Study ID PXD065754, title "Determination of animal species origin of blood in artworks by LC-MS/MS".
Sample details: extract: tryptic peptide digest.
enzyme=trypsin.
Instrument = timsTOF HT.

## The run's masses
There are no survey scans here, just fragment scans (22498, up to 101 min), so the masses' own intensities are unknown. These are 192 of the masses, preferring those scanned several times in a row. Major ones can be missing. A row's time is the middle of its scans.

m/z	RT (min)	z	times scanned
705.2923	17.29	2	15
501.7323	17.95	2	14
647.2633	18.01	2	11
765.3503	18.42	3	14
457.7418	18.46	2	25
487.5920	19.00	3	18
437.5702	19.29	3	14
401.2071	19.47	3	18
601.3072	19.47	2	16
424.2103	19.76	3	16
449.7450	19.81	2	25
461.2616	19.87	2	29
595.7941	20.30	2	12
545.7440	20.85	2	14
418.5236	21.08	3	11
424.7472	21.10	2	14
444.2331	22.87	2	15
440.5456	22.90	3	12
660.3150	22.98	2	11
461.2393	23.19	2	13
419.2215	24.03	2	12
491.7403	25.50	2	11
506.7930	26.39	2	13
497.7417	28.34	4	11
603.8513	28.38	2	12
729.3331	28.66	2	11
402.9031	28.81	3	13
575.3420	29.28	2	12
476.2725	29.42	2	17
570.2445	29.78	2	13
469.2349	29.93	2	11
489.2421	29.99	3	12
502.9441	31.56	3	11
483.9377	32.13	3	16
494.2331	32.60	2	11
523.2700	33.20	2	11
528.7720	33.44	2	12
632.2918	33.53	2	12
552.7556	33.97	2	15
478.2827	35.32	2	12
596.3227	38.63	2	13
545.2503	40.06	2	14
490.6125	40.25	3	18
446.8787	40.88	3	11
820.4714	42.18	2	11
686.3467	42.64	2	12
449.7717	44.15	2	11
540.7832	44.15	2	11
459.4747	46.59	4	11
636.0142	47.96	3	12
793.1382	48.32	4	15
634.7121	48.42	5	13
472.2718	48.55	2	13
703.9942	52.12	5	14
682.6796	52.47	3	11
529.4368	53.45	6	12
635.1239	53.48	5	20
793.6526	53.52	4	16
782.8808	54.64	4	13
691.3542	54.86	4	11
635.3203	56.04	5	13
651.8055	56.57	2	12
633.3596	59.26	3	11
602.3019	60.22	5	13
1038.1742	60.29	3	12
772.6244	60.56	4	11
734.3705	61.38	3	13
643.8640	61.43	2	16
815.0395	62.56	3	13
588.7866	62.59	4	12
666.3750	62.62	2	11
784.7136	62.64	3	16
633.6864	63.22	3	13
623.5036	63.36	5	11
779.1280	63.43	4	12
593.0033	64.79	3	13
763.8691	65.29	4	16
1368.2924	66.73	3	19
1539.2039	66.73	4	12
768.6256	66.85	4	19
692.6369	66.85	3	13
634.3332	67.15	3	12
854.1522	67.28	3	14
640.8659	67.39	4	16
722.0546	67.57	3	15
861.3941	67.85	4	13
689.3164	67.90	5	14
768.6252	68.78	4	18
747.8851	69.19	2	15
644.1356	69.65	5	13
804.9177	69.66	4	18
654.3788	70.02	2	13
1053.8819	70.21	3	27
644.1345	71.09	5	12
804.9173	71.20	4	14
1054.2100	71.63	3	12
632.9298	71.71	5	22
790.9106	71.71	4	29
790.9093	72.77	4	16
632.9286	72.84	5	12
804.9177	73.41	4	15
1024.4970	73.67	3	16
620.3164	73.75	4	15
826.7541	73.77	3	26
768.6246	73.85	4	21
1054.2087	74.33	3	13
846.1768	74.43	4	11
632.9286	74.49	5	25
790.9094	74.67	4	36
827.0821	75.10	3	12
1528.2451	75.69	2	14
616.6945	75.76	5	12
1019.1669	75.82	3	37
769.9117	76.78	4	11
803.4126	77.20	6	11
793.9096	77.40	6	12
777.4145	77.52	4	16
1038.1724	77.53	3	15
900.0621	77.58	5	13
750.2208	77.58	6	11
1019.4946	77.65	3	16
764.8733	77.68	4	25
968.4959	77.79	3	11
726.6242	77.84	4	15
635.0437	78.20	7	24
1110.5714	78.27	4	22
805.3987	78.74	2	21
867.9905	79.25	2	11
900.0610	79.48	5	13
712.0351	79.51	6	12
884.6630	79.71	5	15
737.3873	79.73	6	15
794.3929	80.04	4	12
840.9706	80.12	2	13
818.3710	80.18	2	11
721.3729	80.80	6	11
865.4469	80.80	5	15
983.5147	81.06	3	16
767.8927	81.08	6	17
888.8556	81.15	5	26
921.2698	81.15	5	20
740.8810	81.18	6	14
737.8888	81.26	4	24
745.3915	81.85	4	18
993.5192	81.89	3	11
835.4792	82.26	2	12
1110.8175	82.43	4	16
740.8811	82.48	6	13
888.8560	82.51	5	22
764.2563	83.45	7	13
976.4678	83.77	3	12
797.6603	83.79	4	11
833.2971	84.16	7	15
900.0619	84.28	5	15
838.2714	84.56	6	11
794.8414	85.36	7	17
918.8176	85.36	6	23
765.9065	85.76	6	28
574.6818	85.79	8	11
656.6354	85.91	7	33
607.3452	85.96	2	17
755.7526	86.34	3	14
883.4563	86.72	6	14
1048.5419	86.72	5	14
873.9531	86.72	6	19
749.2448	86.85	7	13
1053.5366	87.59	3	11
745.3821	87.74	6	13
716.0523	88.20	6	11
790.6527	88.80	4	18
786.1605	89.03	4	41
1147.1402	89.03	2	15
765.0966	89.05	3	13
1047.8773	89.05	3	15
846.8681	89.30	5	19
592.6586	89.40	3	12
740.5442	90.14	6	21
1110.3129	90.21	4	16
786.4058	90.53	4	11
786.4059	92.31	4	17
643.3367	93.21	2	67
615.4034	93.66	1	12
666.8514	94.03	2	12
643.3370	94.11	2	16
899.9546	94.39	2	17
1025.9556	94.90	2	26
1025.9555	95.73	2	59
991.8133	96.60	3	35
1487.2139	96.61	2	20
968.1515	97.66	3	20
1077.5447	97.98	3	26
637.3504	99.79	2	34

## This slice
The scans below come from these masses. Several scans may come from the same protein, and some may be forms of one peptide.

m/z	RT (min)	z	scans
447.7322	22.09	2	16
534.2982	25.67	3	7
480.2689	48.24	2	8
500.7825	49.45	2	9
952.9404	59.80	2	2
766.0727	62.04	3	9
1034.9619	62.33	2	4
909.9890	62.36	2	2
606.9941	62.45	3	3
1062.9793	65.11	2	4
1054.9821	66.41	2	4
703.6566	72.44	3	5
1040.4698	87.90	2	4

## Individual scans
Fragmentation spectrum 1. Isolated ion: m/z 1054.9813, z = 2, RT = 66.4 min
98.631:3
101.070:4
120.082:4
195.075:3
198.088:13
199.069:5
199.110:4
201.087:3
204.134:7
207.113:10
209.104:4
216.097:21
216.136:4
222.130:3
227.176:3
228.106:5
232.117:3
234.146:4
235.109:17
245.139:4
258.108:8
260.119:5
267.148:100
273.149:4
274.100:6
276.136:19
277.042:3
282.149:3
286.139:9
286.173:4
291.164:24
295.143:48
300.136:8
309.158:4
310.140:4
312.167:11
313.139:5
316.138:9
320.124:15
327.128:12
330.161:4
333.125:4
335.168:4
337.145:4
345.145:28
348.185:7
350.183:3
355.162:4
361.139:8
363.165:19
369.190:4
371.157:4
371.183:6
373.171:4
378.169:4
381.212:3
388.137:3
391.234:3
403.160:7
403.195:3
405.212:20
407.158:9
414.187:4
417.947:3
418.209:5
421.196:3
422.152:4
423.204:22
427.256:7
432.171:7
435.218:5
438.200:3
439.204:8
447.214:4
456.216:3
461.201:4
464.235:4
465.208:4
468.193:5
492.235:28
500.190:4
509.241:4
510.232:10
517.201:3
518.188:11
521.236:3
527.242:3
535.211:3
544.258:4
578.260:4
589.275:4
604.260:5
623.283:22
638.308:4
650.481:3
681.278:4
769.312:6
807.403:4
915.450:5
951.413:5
Peptide candidates:
1. FFQSFGDLSSADAIM(+57.02)SNSK | 30%
2. FFQSFGDLSSADAIMSNSK(+57.02) | 10%
Annotated peaks (first sequence): 101.070 [Q immonium] | 120.082 [F immonium] | 216.136 [y2-H2O] | 234.146 [y2] | 258.108 [int ADA] | 267.148 [a2] | 286.139 [int GDL] | 295.143 [b2] | 320.124 [int FGD] | 348.185 [y3] | 363.165 [int FQS] | 373.171 [int GDLS] | 407.158 [int SFGD] | 423.204 [b3] | 435.218 [y4] | 510.232 [b4] | 623.283 [y5] | 807.403 [y7]

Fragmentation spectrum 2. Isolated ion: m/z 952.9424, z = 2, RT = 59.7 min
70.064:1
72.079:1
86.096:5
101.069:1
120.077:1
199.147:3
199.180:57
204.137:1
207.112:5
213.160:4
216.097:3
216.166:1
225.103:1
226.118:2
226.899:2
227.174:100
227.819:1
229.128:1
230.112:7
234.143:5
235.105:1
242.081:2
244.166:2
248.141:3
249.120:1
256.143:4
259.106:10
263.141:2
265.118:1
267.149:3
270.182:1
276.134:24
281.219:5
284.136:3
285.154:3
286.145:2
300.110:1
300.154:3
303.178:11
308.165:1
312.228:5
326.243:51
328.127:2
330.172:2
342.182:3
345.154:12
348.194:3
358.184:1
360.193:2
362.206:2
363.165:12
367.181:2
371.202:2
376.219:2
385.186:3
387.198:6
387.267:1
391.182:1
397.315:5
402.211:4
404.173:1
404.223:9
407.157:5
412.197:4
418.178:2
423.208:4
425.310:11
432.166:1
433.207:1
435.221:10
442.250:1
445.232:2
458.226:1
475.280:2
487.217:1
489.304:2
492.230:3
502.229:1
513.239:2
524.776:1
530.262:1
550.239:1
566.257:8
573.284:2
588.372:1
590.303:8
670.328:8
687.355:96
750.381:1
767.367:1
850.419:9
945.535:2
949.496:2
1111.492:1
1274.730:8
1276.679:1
Peptide candidates:
1. FQSFGDLSSADAIMSNSK | 70%
Annotated peaks: 86.096 [L/I immonium] | 101.069 [Q immonium] | 234.143 [y2] | 248.141 [a2] | 259.106 [b2-NH3] | 276.134 [b2] | 330.172 [y3-H2O] | 345.154 [b3-H2O] | 348.194 [y3] | 363.165 [b3] | 435.221 [y4] | 492.230 [b4-H2O] | 550.239 [b5-NH3] | 566.257 [y5] | 750.381 [y7]

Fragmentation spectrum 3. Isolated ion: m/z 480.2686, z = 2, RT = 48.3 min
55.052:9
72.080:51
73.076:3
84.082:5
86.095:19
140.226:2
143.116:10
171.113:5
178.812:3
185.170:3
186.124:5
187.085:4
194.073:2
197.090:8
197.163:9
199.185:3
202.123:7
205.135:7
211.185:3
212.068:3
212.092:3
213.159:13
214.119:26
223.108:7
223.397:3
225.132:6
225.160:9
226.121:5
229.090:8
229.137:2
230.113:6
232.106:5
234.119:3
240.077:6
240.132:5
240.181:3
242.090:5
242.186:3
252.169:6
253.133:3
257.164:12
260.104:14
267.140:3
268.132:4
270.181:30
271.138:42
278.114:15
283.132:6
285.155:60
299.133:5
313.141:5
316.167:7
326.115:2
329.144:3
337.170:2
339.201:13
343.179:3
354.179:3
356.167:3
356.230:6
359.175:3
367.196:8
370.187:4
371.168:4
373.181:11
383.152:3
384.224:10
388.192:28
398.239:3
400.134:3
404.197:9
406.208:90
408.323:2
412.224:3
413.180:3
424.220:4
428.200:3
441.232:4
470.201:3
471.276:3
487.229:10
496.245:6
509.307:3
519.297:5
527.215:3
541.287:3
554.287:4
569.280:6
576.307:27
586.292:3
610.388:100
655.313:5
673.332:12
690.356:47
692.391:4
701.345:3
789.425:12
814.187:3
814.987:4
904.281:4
Peptide candidates:
1. GLVNGLW(+15.99)GK | 65%
Annotated peaks: 72.080 [V immonium] | 84.082 [K-NH3 immonium] | 86.095 [L/I immonium] | 143.116 [a2] | 171.113 [b2] | 186.124 [y2-H2O] | 242.186 [a3] | 252.169 [b3-H2O] | 270.181 [b3] | 271.138 [int VNG] | 285.155 [int NGL] | 337.170 [y6-NH3++] | 356.230 [a4] | 367.196 [b4-NH3] | 384.224 [b4] | 406.208 [y3] | 424.220 [b5-NH3] | 487.229 [int NGLW(+15.99)] | 519.297 [y4] | 576.307 [y5] | 673.332 [y6-NH3] | 690.356 [y6] | 789.425 [y7]

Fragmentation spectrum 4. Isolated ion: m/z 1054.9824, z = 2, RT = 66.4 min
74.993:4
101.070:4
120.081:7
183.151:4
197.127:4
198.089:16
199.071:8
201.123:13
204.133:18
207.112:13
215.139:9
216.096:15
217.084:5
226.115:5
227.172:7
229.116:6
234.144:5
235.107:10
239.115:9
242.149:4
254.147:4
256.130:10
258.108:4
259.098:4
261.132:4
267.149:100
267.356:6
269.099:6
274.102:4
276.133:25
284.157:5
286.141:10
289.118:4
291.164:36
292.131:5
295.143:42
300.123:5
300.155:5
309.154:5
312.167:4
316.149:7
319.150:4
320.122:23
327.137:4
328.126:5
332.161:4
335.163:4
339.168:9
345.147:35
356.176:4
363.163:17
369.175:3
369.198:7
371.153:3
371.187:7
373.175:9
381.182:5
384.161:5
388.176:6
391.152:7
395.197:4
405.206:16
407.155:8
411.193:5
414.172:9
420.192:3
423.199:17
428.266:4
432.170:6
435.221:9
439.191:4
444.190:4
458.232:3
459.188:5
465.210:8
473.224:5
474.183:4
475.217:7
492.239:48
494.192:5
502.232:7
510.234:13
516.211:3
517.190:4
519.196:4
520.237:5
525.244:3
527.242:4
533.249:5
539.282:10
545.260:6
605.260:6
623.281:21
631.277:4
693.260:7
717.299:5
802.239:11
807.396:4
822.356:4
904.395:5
Peptide candidates: unidentified

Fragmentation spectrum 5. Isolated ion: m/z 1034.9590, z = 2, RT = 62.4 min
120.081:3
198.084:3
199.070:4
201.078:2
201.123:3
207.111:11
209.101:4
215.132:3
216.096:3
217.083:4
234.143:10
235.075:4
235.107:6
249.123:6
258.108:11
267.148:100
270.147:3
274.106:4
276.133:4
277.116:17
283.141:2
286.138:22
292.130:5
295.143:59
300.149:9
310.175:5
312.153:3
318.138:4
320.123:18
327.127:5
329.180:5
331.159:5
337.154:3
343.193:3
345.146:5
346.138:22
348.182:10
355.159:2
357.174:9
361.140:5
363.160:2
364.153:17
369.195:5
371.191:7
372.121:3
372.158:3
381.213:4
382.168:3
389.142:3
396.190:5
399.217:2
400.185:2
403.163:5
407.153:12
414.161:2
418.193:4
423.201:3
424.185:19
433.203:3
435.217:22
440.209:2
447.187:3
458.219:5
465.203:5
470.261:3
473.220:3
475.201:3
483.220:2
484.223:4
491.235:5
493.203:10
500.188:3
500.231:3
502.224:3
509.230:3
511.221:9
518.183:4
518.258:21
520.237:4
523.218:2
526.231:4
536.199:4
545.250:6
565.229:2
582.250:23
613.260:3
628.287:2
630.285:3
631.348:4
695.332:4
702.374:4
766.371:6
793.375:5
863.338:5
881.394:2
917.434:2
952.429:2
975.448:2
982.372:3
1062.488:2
Peptide candidates:
1. FFQ(+0.98)SFGDLSSADAIM(+15.99)SNSK | 99%
Annotated peaks: 120.081 [F immonium] | 201.123 [int LS] | 207.111 [int SF-CO] | 234.143 [y2] | 235.075 [int M(+15.99)S] | 235.107 [int SF] | 249.123 [int FQ(+0.98)-CO] | 258.108 [int ADA] | 267.148 [a2] | 277.116 [int FQ(+0.98)] | 286.138 [int GDL] | 295.143 [b2] | 320.123 [int FGD] | 331.159 [y3-NH3] | 348.182 [y3] | 371.191 [int ADAI] | 396.190 [a3] | 407.153 [b3-NH3] | 418.193 [y4-NH3] | 424.185 [b3] | 433.203 [int FGDL] | 435.217 [y4] | 447.187 [int DAIM(+15.99)] | 483.220 [a4] | 493.203 [b4-H2O] | 511.221 [b4] | 520.237 [y10++] | 565.229 [y5-NH3] | 582.250 [y5] | 695.332 [y6] | 702.374 [y7-CH4SO] | 766.371 [y7] | 881.394 [y8] | 952.429 [y9]

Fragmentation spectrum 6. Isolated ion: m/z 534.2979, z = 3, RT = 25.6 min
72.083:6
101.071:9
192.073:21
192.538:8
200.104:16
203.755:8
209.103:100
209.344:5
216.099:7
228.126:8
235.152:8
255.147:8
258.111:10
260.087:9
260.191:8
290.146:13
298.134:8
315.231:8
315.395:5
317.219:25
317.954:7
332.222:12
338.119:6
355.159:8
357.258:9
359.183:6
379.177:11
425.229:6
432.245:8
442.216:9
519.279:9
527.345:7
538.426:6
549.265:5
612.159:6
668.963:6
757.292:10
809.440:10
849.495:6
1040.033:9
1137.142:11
Peptide candidates:
1. AHGKKVLNSFSDGLK | 90%
Annotated peaks: 72.083 [V immonium] | 209.103 [b2] | 260.087 [int SDG] | 317.219 [y3] | 432.245 [y4] | 519.279 [y5]

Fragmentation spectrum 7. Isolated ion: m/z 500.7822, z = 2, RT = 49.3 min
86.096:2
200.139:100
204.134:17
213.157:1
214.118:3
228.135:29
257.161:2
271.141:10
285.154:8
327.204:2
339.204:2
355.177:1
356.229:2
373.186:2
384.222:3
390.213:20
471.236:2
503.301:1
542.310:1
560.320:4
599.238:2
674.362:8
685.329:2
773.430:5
Peptide candidates:
1. (+57.02)-GLVNGLWGK | 70%
Annotated peaks: 86.096 [L/I immonium] | 200.139 [a2] | 204.134 [y2] | 214.118 [int VN] | 228.135 [b2] | 271.141 [int VNG] | 285.154 [int NGL] | 327.204 [b3] | 373.186 [y3-NH3] | 384.222 [int LVNG] | 390.213 [y3] | 471.236 [int NGLW] | 503.301 [y4] | 560.320 [y5] | 674.362 [y6] | 773.430 [y7]

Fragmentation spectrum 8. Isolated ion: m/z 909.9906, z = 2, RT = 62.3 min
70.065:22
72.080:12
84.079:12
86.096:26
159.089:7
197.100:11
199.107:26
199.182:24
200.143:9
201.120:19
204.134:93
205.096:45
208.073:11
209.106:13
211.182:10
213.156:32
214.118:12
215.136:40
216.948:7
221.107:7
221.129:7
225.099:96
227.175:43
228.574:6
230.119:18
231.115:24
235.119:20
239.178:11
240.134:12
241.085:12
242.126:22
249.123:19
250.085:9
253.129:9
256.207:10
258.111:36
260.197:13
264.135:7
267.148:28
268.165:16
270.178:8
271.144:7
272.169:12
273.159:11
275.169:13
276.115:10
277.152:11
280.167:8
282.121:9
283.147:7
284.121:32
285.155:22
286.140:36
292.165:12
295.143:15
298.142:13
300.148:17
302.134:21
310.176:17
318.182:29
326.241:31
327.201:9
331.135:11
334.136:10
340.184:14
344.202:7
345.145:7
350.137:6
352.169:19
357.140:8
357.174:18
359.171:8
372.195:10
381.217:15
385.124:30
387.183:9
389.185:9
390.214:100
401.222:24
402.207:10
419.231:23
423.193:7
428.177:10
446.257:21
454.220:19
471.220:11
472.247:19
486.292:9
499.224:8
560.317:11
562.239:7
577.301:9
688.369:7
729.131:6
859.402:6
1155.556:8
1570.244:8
Peptide candidates:
1. GFLTAEEKGLVNGLWGK | 90%
Annotated peaks: 72.080 [V immonium] | 86.096 [L/I immonium] | 159.089 [W immonium] | 204.134 [y2] | 205.096 [b2] | 270.178 [int GLV] | 284.121 [int TAE-H2O] | 285.155 [int NGL] | 302.134 [int TAE] | 318.182 [b3] | 327.201 [int LVN] | 390.214 [y3] | 401.222 [b4-H2O] | 419.231 [b4] | 472.247 [b5-H2O] | 560.317 [y5]

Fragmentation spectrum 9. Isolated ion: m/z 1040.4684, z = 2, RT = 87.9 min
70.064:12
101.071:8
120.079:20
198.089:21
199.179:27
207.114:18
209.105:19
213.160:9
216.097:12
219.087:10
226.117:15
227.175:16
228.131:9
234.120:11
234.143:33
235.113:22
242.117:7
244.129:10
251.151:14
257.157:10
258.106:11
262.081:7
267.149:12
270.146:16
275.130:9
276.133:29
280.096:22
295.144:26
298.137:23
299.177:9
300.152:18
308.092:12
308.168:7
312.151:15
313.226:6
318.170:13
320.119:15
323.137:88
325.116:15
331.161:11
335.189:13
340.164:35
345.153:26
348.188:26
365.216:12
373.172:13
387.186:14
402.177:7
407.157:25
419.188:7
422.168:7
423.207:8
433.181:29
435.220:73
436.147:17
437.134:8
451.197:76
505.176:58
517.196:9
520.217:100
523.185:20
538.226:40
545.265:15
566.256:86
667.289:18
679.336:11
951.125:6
Peptide candidates:
1. (+27.99)-FFQSFGDLSSADAIMSNSK | 40%
Annotated peaks: 101.071 [Q immonium] | 120.079 [F immonium] | 216.097 [int QS] | 234.143 [y2] | 258.106 [int ADA] | 276.133 [int FQ] | 295.144 [a2] | 300.152 [int DAI] | 320.119 [int FGD] | 323.137 [b2] | 331.161 [y3-NH3] | 348.188 [y3] | 373.172 [int GDLS] | 407.157 [int SFGD] | 423.207 [a3] | 433.181 [b3-H2O] | 435.220 [y4] | 451.197 [b3] | 520.217 [b4-H2O] | 538.226 [b4] | 566.256 [y5] | 667.289 [b5-H2O] | 679.336 [y6]

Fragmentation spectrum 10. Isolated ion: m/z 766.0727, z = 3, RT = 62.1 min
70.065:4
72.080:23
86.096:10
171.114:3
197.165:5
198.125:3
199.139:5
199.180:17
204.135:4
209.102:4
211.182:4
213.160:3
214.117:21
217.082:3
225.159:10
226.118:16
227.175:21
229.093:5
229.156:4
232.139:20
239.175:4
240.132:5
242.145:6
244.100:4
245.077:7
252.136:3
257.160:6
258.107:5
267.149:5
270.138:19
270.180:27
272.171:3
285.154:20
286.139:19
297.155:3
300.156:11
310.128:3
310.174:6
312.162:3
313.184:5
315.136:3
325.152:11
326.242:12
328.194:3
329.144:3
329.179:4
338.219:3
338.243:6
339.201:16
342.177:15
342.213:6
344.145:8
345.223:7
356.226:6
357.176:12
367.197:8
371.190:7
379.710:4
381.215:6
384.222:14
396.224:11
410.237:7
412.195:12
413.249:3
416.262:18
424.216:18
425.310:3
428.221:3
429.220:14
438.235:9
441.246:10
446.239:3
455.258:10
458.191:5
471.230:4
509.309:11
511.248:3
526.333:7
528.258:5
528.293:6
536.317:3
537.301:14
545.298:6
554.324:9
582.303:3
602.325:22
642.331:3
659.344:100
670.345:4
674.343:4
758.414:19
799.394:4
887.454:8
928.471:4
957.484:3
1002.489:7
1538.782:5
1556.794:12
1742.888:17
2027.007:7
Peptide candidates:
1. GLVNGLWGK(+57.02)VNVDEVGGEALGR | 65%
Annotated peaks: 72.080 [V immonium] | 86.096 [L/I immonium] | 171.114 [b2] | 213.160 [int LV] | 214.117 [int VN] | 217.082 [int DE-CO] | 232.139 [y2] | 245.077 [int DE] | 258.107 [int GEA] | 270.180 [b3] | 285.154 [int NGL] | 286.139 [int EVG] | 313.184 [int VNV] | 328.194 [y3-NH3] | 329.144 [int NVD] | 342.213 [int GK(+57.02)V] | 344.145 [int VDE] | 345.223 [y3] | 356.226 [a4] | 367.197 [b4-NH3] | 371.190 [int GEAL] | 379.710 [y8++] | 384.222 [b4] | 413.249 [a5] | 416.262 [y4] | 424.216 [b5-NH3] | 429.220 [int WGK(+57.02)] | 441.246 [b5] | 471.230 [int NGLW] | 526.333 [a6] | 528.293 [int WGK(+57.02)V] | 536.317 [b6-H2O] | 537.301 [b6-NH3] | 545.298 [y5] | 554.324 [b6] | 602.325 [y6] | 642.331 [y7-NH3] | 659.344 [y7] | 758.414 [y8] | 887.454 [y9] | 928.471 [y17++] | 1002.489 [y10] | 1538.782 [b14] | 1556.794 [y15] | 1742.888 [y16] | 2027.007 [y19]

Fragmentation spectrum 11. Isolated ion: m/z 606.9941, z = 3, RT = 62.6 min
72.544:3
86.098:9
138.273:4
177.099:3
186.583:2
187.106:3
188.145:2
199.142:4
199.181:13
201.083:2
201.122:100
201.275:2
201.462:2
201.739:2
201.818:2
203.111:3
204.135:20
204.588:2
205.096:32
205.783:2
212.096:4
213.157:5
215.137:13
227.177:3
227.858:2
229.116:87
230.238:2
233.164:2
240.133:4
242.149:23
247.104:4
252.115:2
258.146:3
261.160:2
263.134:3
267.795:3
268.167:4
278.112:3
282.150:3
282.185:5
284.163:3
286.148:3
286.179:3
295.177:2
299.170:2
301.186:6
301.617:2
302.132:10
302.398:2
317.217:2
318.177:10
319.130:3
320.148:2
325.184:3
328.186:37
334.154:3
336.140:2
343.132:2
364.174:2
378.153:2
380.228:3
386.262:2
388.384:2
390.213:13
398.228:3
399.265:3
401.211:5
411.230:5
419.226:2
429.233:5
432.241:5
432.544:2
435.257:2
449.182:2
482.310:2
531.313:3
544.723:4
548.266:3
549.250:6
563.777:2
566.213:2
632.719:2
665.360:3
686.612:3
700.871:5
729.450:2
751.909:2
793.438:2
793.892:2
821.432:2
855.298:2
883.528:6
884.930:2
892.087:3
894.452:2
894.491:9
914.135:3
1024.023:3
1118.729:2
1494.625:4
The same neutral mass as scan 8, in a different charge state and at about the same time. The peaks in common include scan 8's b2, b3, b4, y2 and y3.
Peptide candidates:
1. GFLTAEEKGLVNGLWGK | 90%
Annotated peaks: 86.098 [L/I immonium] | 177.099 [a2] | 187.106 [y2-NH3] | 204.135 [y2] | 205.096 [b2] | 318.177 [b3] | 390.213 [y3] | 401.211 [b4-H2O] | 419.226 [b4] | 665.360 [y12++] | 700.871 [y13++]

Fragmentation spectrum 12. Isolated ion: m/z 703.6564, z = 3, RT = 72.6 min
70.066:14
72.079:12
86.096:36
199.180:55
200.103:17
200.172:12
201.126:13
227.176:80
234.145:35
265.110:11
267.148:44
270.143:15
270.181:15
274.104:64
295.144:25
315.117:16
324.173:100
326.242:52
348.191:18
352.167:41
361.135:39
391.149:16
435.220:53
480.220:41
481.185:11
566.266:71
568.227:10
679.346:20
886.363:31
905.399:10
Peptide candidates:
1. (+57.02)-FFQSFGDLSSADAIMSNSK | 40%
Annotated peaks: 86.096 [L/I immonium] | 201.126 [int LS] | 234.145 [y2] | 274.104 [int SAD] | 324.173 [a2] | 348.191 [y3] | 352.167 [b2] | 361.135 [int SSAD] | 435.220 [y4] | 480.220 [b3] | 566.266 [y5] | 679.346 [y6] | 886.363 [b7]

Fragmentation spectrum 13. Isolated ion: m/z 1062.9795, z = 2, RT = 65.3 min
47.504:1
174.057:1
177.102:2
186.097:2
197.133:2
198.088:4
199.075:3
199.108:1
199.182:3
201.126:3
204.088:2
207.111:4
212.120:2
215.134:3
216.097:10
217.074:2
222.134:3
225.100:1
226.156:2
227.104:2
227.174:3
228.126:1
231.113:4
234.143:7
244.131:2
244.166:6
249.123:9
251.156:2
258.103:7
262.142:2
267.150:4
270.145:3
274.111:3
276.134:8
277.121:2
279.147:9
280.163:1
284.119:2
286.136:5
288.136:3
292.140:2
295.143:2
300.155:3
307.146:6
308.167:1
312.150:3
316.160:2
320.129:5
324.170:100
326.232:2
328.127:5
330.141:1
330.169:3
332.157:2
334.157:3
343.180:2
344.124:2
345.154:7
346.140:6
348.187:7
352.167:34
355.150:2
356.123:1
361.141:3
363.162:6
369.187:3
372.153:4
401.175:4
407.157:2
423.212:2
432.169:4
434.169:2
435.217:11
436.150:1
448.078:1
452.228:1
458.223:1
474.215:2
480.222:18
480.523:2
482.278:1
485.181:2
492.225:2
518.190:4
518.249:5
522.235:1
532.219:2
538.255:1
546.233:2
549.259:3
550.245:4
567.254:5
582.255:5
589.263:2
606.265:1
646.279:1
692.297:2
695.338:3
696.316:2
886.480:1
Peptide candidates:
1. (+57.02)-FFQSFGDLSSADAIM(+15.99)SNSK | 40%
Annotated peaks: 177.102 [a1] | 198.088 [int QS-H2O] | 216.097 [int QS] | 234.143 [y2] | 276.134 [int FQ] | 286.136 [int GDL] | 300.155 [int DAI] | 324.170 [a2] | 334.157 [b2-H2O] | 348.187 [y3] | 352.167 [b2] | 407.157 [int SFGD] | 435.217 [y4] | 436.150 [int M(+15.99)SNS] | 452.228 [a3] | 480.222 [b3] | 567.254 [b4] | 582.255 [y5] | 695.338 [y6] | 696.316 [b5-H2O]

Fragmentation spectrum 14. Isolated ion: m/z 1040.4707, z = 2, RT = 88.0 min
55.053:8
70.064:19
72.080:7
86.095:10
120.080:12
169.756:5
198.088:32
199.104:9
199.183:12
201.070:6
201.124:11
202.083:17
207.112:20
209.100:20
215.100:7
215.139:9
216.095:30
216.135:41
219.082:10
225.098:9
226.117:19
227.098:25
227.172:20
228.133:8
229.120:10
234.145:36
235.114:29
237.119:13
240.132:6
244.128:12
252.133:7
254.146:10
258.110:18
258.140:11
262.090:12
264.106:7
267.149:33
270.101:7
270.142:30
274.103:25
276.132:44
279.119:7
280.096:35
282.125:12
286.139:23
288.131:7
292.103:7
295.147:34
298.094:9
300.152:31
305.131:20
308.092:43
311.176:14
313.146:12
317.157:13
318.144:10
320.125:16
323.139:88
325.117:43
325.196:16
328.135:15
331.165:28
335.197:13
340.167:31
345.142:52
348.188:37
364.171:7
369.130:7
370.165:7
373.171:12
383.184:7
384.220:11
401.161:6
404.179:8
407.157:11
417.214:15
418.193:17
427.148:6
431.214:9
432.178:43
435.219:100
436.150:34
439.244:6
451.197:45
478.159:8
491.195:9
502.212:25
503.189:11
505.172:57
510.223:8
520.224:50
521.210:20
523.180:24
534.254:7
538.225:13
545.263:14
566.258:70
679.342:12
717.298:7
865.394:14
Compared with scan 5, the neutral mass is about 11.02 Da heavier. Recurring here: scan 5's y2, y3 and y4.
Peptide candidates:
1. (+27.99)-FFQSFGDLSSADAIMSNSK | 90%
Annotated peaks: 86.095 [L/I immonium] | 120.080 [F immonium] | 216.135 [y2-H2O] | 234.145 [y2] | 258.110 [int ADA] | 274.103 [int SAD] | 286.139 [int GDL] | 295.147 [a2] | 305.131 [b2-H2O] | 320.125 [int FGD] | 323.139 [b2] | 331.165 [y3-NH3] | 345.142 [int SADA] | 348.188 [y3] | 373.171 [int GDLS] | 407.157 [int SFGD] | 417.214 [y4-H2O] | 418.193 [y4-NH3] | 435.219 [y4] | 451.197 [b3] | 520.224 [b4-H2O] | 538.225 [b4] | 566.258 [y5] | 679.342 [y6]

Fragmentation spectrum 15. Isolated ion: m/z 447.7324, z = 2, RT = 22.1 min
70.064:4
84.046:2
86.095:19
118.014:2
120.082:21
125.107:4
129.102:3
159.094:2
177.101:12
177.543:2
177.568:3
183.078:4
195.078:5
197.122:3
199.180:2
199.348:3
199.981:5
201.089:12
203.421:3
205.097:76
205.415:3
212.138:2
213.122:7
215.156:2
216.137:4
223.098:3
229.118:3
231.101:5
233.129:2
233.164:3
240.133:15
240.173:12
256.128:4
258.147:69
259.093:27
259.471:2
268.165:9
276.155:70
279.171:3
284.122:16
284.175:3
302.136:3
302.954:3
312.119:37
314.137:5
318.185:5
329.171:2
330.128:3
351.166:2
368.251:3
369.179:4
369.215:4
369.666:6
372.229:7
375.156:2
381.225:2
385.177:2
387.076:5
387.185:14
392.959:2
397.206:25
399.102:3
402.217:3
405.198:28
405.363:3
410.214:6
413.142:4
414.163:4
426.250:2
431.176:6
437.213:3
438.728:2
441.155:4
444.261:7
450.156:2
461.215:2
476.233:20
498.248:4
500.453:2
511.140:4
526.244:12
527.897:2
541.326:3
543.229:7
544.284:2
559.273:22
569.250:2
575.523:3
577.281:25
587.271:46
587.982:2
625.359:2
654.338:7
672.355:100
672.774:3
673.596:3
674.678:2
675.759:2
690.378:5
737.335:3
Peptide candidates:
1. GFLTAEEK | 98%
Annotated peaks: 84.046 [E-H2O immonium] | 86.095 [L/I immonium] | 120.082 [F immonium] | 129.102 [y1-H2O] | 177.101 [a2] | 183.078 [int AE-H2O] | 201.089 [int AE] | 205.097 [b2] | 258.147 [y2-H2O] | 259.093 [int EE] | 276.155 [y2] | 284.122 [int TAE-H2O] | 302.136 [int TAE] | 312.119 [int AEE-H2O] | 318.185 [b3] | 330.128 [int AEE] | 387.185 [y3-H2O] | 405.198 [y3] | 410.214 [y7-H2O++] | 431.176 [int TAEE] | 438.728 [parent-H2O++] | 476.233 [y4] | 559.273 [y5-H2O] | 577.281 [y5] | 672.355 [y6-H2O] | 690.378 [y6]

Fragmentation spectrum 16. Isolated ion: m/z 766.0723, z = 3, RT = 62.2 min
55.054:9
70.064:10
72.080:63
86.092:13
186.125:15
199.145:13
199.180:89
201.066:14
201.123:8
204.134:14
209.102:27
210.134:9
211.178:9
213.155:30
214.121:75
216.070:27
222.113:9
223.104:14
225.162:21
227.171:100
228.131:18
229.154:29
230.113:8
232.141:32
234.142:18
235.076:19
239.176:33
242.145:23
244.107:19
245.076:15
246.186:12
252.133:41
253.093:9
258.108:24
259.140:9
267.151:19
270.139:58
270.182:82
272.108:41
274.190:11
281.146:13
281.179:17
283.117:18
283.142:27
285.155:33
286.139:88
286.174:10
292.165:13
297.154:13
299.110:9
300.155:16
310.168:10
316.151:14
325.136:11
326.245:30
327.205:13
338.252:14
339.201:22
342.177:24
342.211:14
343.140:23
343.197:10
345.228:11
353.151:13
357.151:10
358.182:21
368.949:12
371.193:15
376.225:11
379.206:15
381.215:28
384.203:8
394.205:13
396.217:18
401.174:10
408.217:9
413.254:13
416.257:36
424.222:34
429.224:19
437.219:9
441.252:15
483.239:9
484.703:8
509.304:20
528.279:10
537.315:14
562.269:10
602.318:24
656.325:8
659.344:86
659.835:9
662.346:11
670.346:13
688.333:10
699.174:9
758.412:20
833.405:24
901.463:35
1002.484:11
Peptide candidates:
1. (+57.02)-GLVNGLWGKVNVDEVGGEALGR | 40%
Annotated peaks: 72.080 [V immonium] | 228.131 [b2] | 232.141 [y2] | 327.205 [b3] | 345.228 [y3] | 371.193 [y8-NH3++] | 416.257 [y4] | 424.222 [b4-NH3] | 441.252 [b4] | 528.279 [y5-NH3] | 602.318 [y6] | 659.344 [y7] | 758.412 [y8] | 1002.484 [y10]

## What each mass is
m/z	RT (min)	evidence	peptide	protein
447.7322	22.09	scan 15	GFLTAEEK	HBB (or a close relative)
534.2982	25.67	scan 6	AHGKKVLNSFSDGLK	HBB (or a close relative)
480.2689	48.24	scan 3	GLVNGLW(+15.99)GK (uncertain)	HBB (or a close relative), if the peptide is right
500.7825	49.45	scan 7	(+57.02)-GLVNGLWGK (uncertain)	HBB (or a close relative), if the peptide is right
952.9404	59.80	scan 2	FQSFGDLSSADAIMSNSK (uncertain)	a variant or close relative of HBB, if the peptide is right
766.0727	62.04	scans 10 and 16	GLVNGLWGK(+57.02)VNVDEVGGEALGR (uncertain)	HBB (or a close relative), if the peptide is right
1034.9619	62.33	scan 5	FFQ(+0.98)SFGDLSSADAIM(+15.99)SNSK	a variant or close relative of HBB
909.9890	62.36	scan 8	GFLTAEEKGLVNGLWGK	HBB (or a close relative)
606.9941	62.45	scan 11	GFLTAEEKGLVNGLWGK	HBB (or a close relative)
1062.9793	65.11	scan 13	(+57.02)-FFQSFGDLSSADAIM(+15.99)SNSK (only a guess)	a variant or close relative of HBB, if the peptide is right
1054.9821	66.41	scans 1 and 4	FFQSFGDLSSADAIM(+57.02)SNSK (only a guess)	a variant or close relative of HBB, if the peptide is right
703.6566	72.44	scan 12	(+57.02)-FFQSFGDLSSADAIMSNSK (only a guess)	a variant or close relative of HBB, if the peptide is right
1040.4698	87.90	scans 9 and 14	(+27.99)-FFQSFGDLSSADAIMSNSK	a variant or close relative of HBB

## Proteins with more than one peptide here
- Scans 5, 6, 8, 11, 14 and 15: 4 peptides of Hemoglobin subunit beta-A/B (HBB, P07412) or of its close relatives. Scans 1, 2, 3, 7, 9, 10, 12, 13 and 16 may belong here too.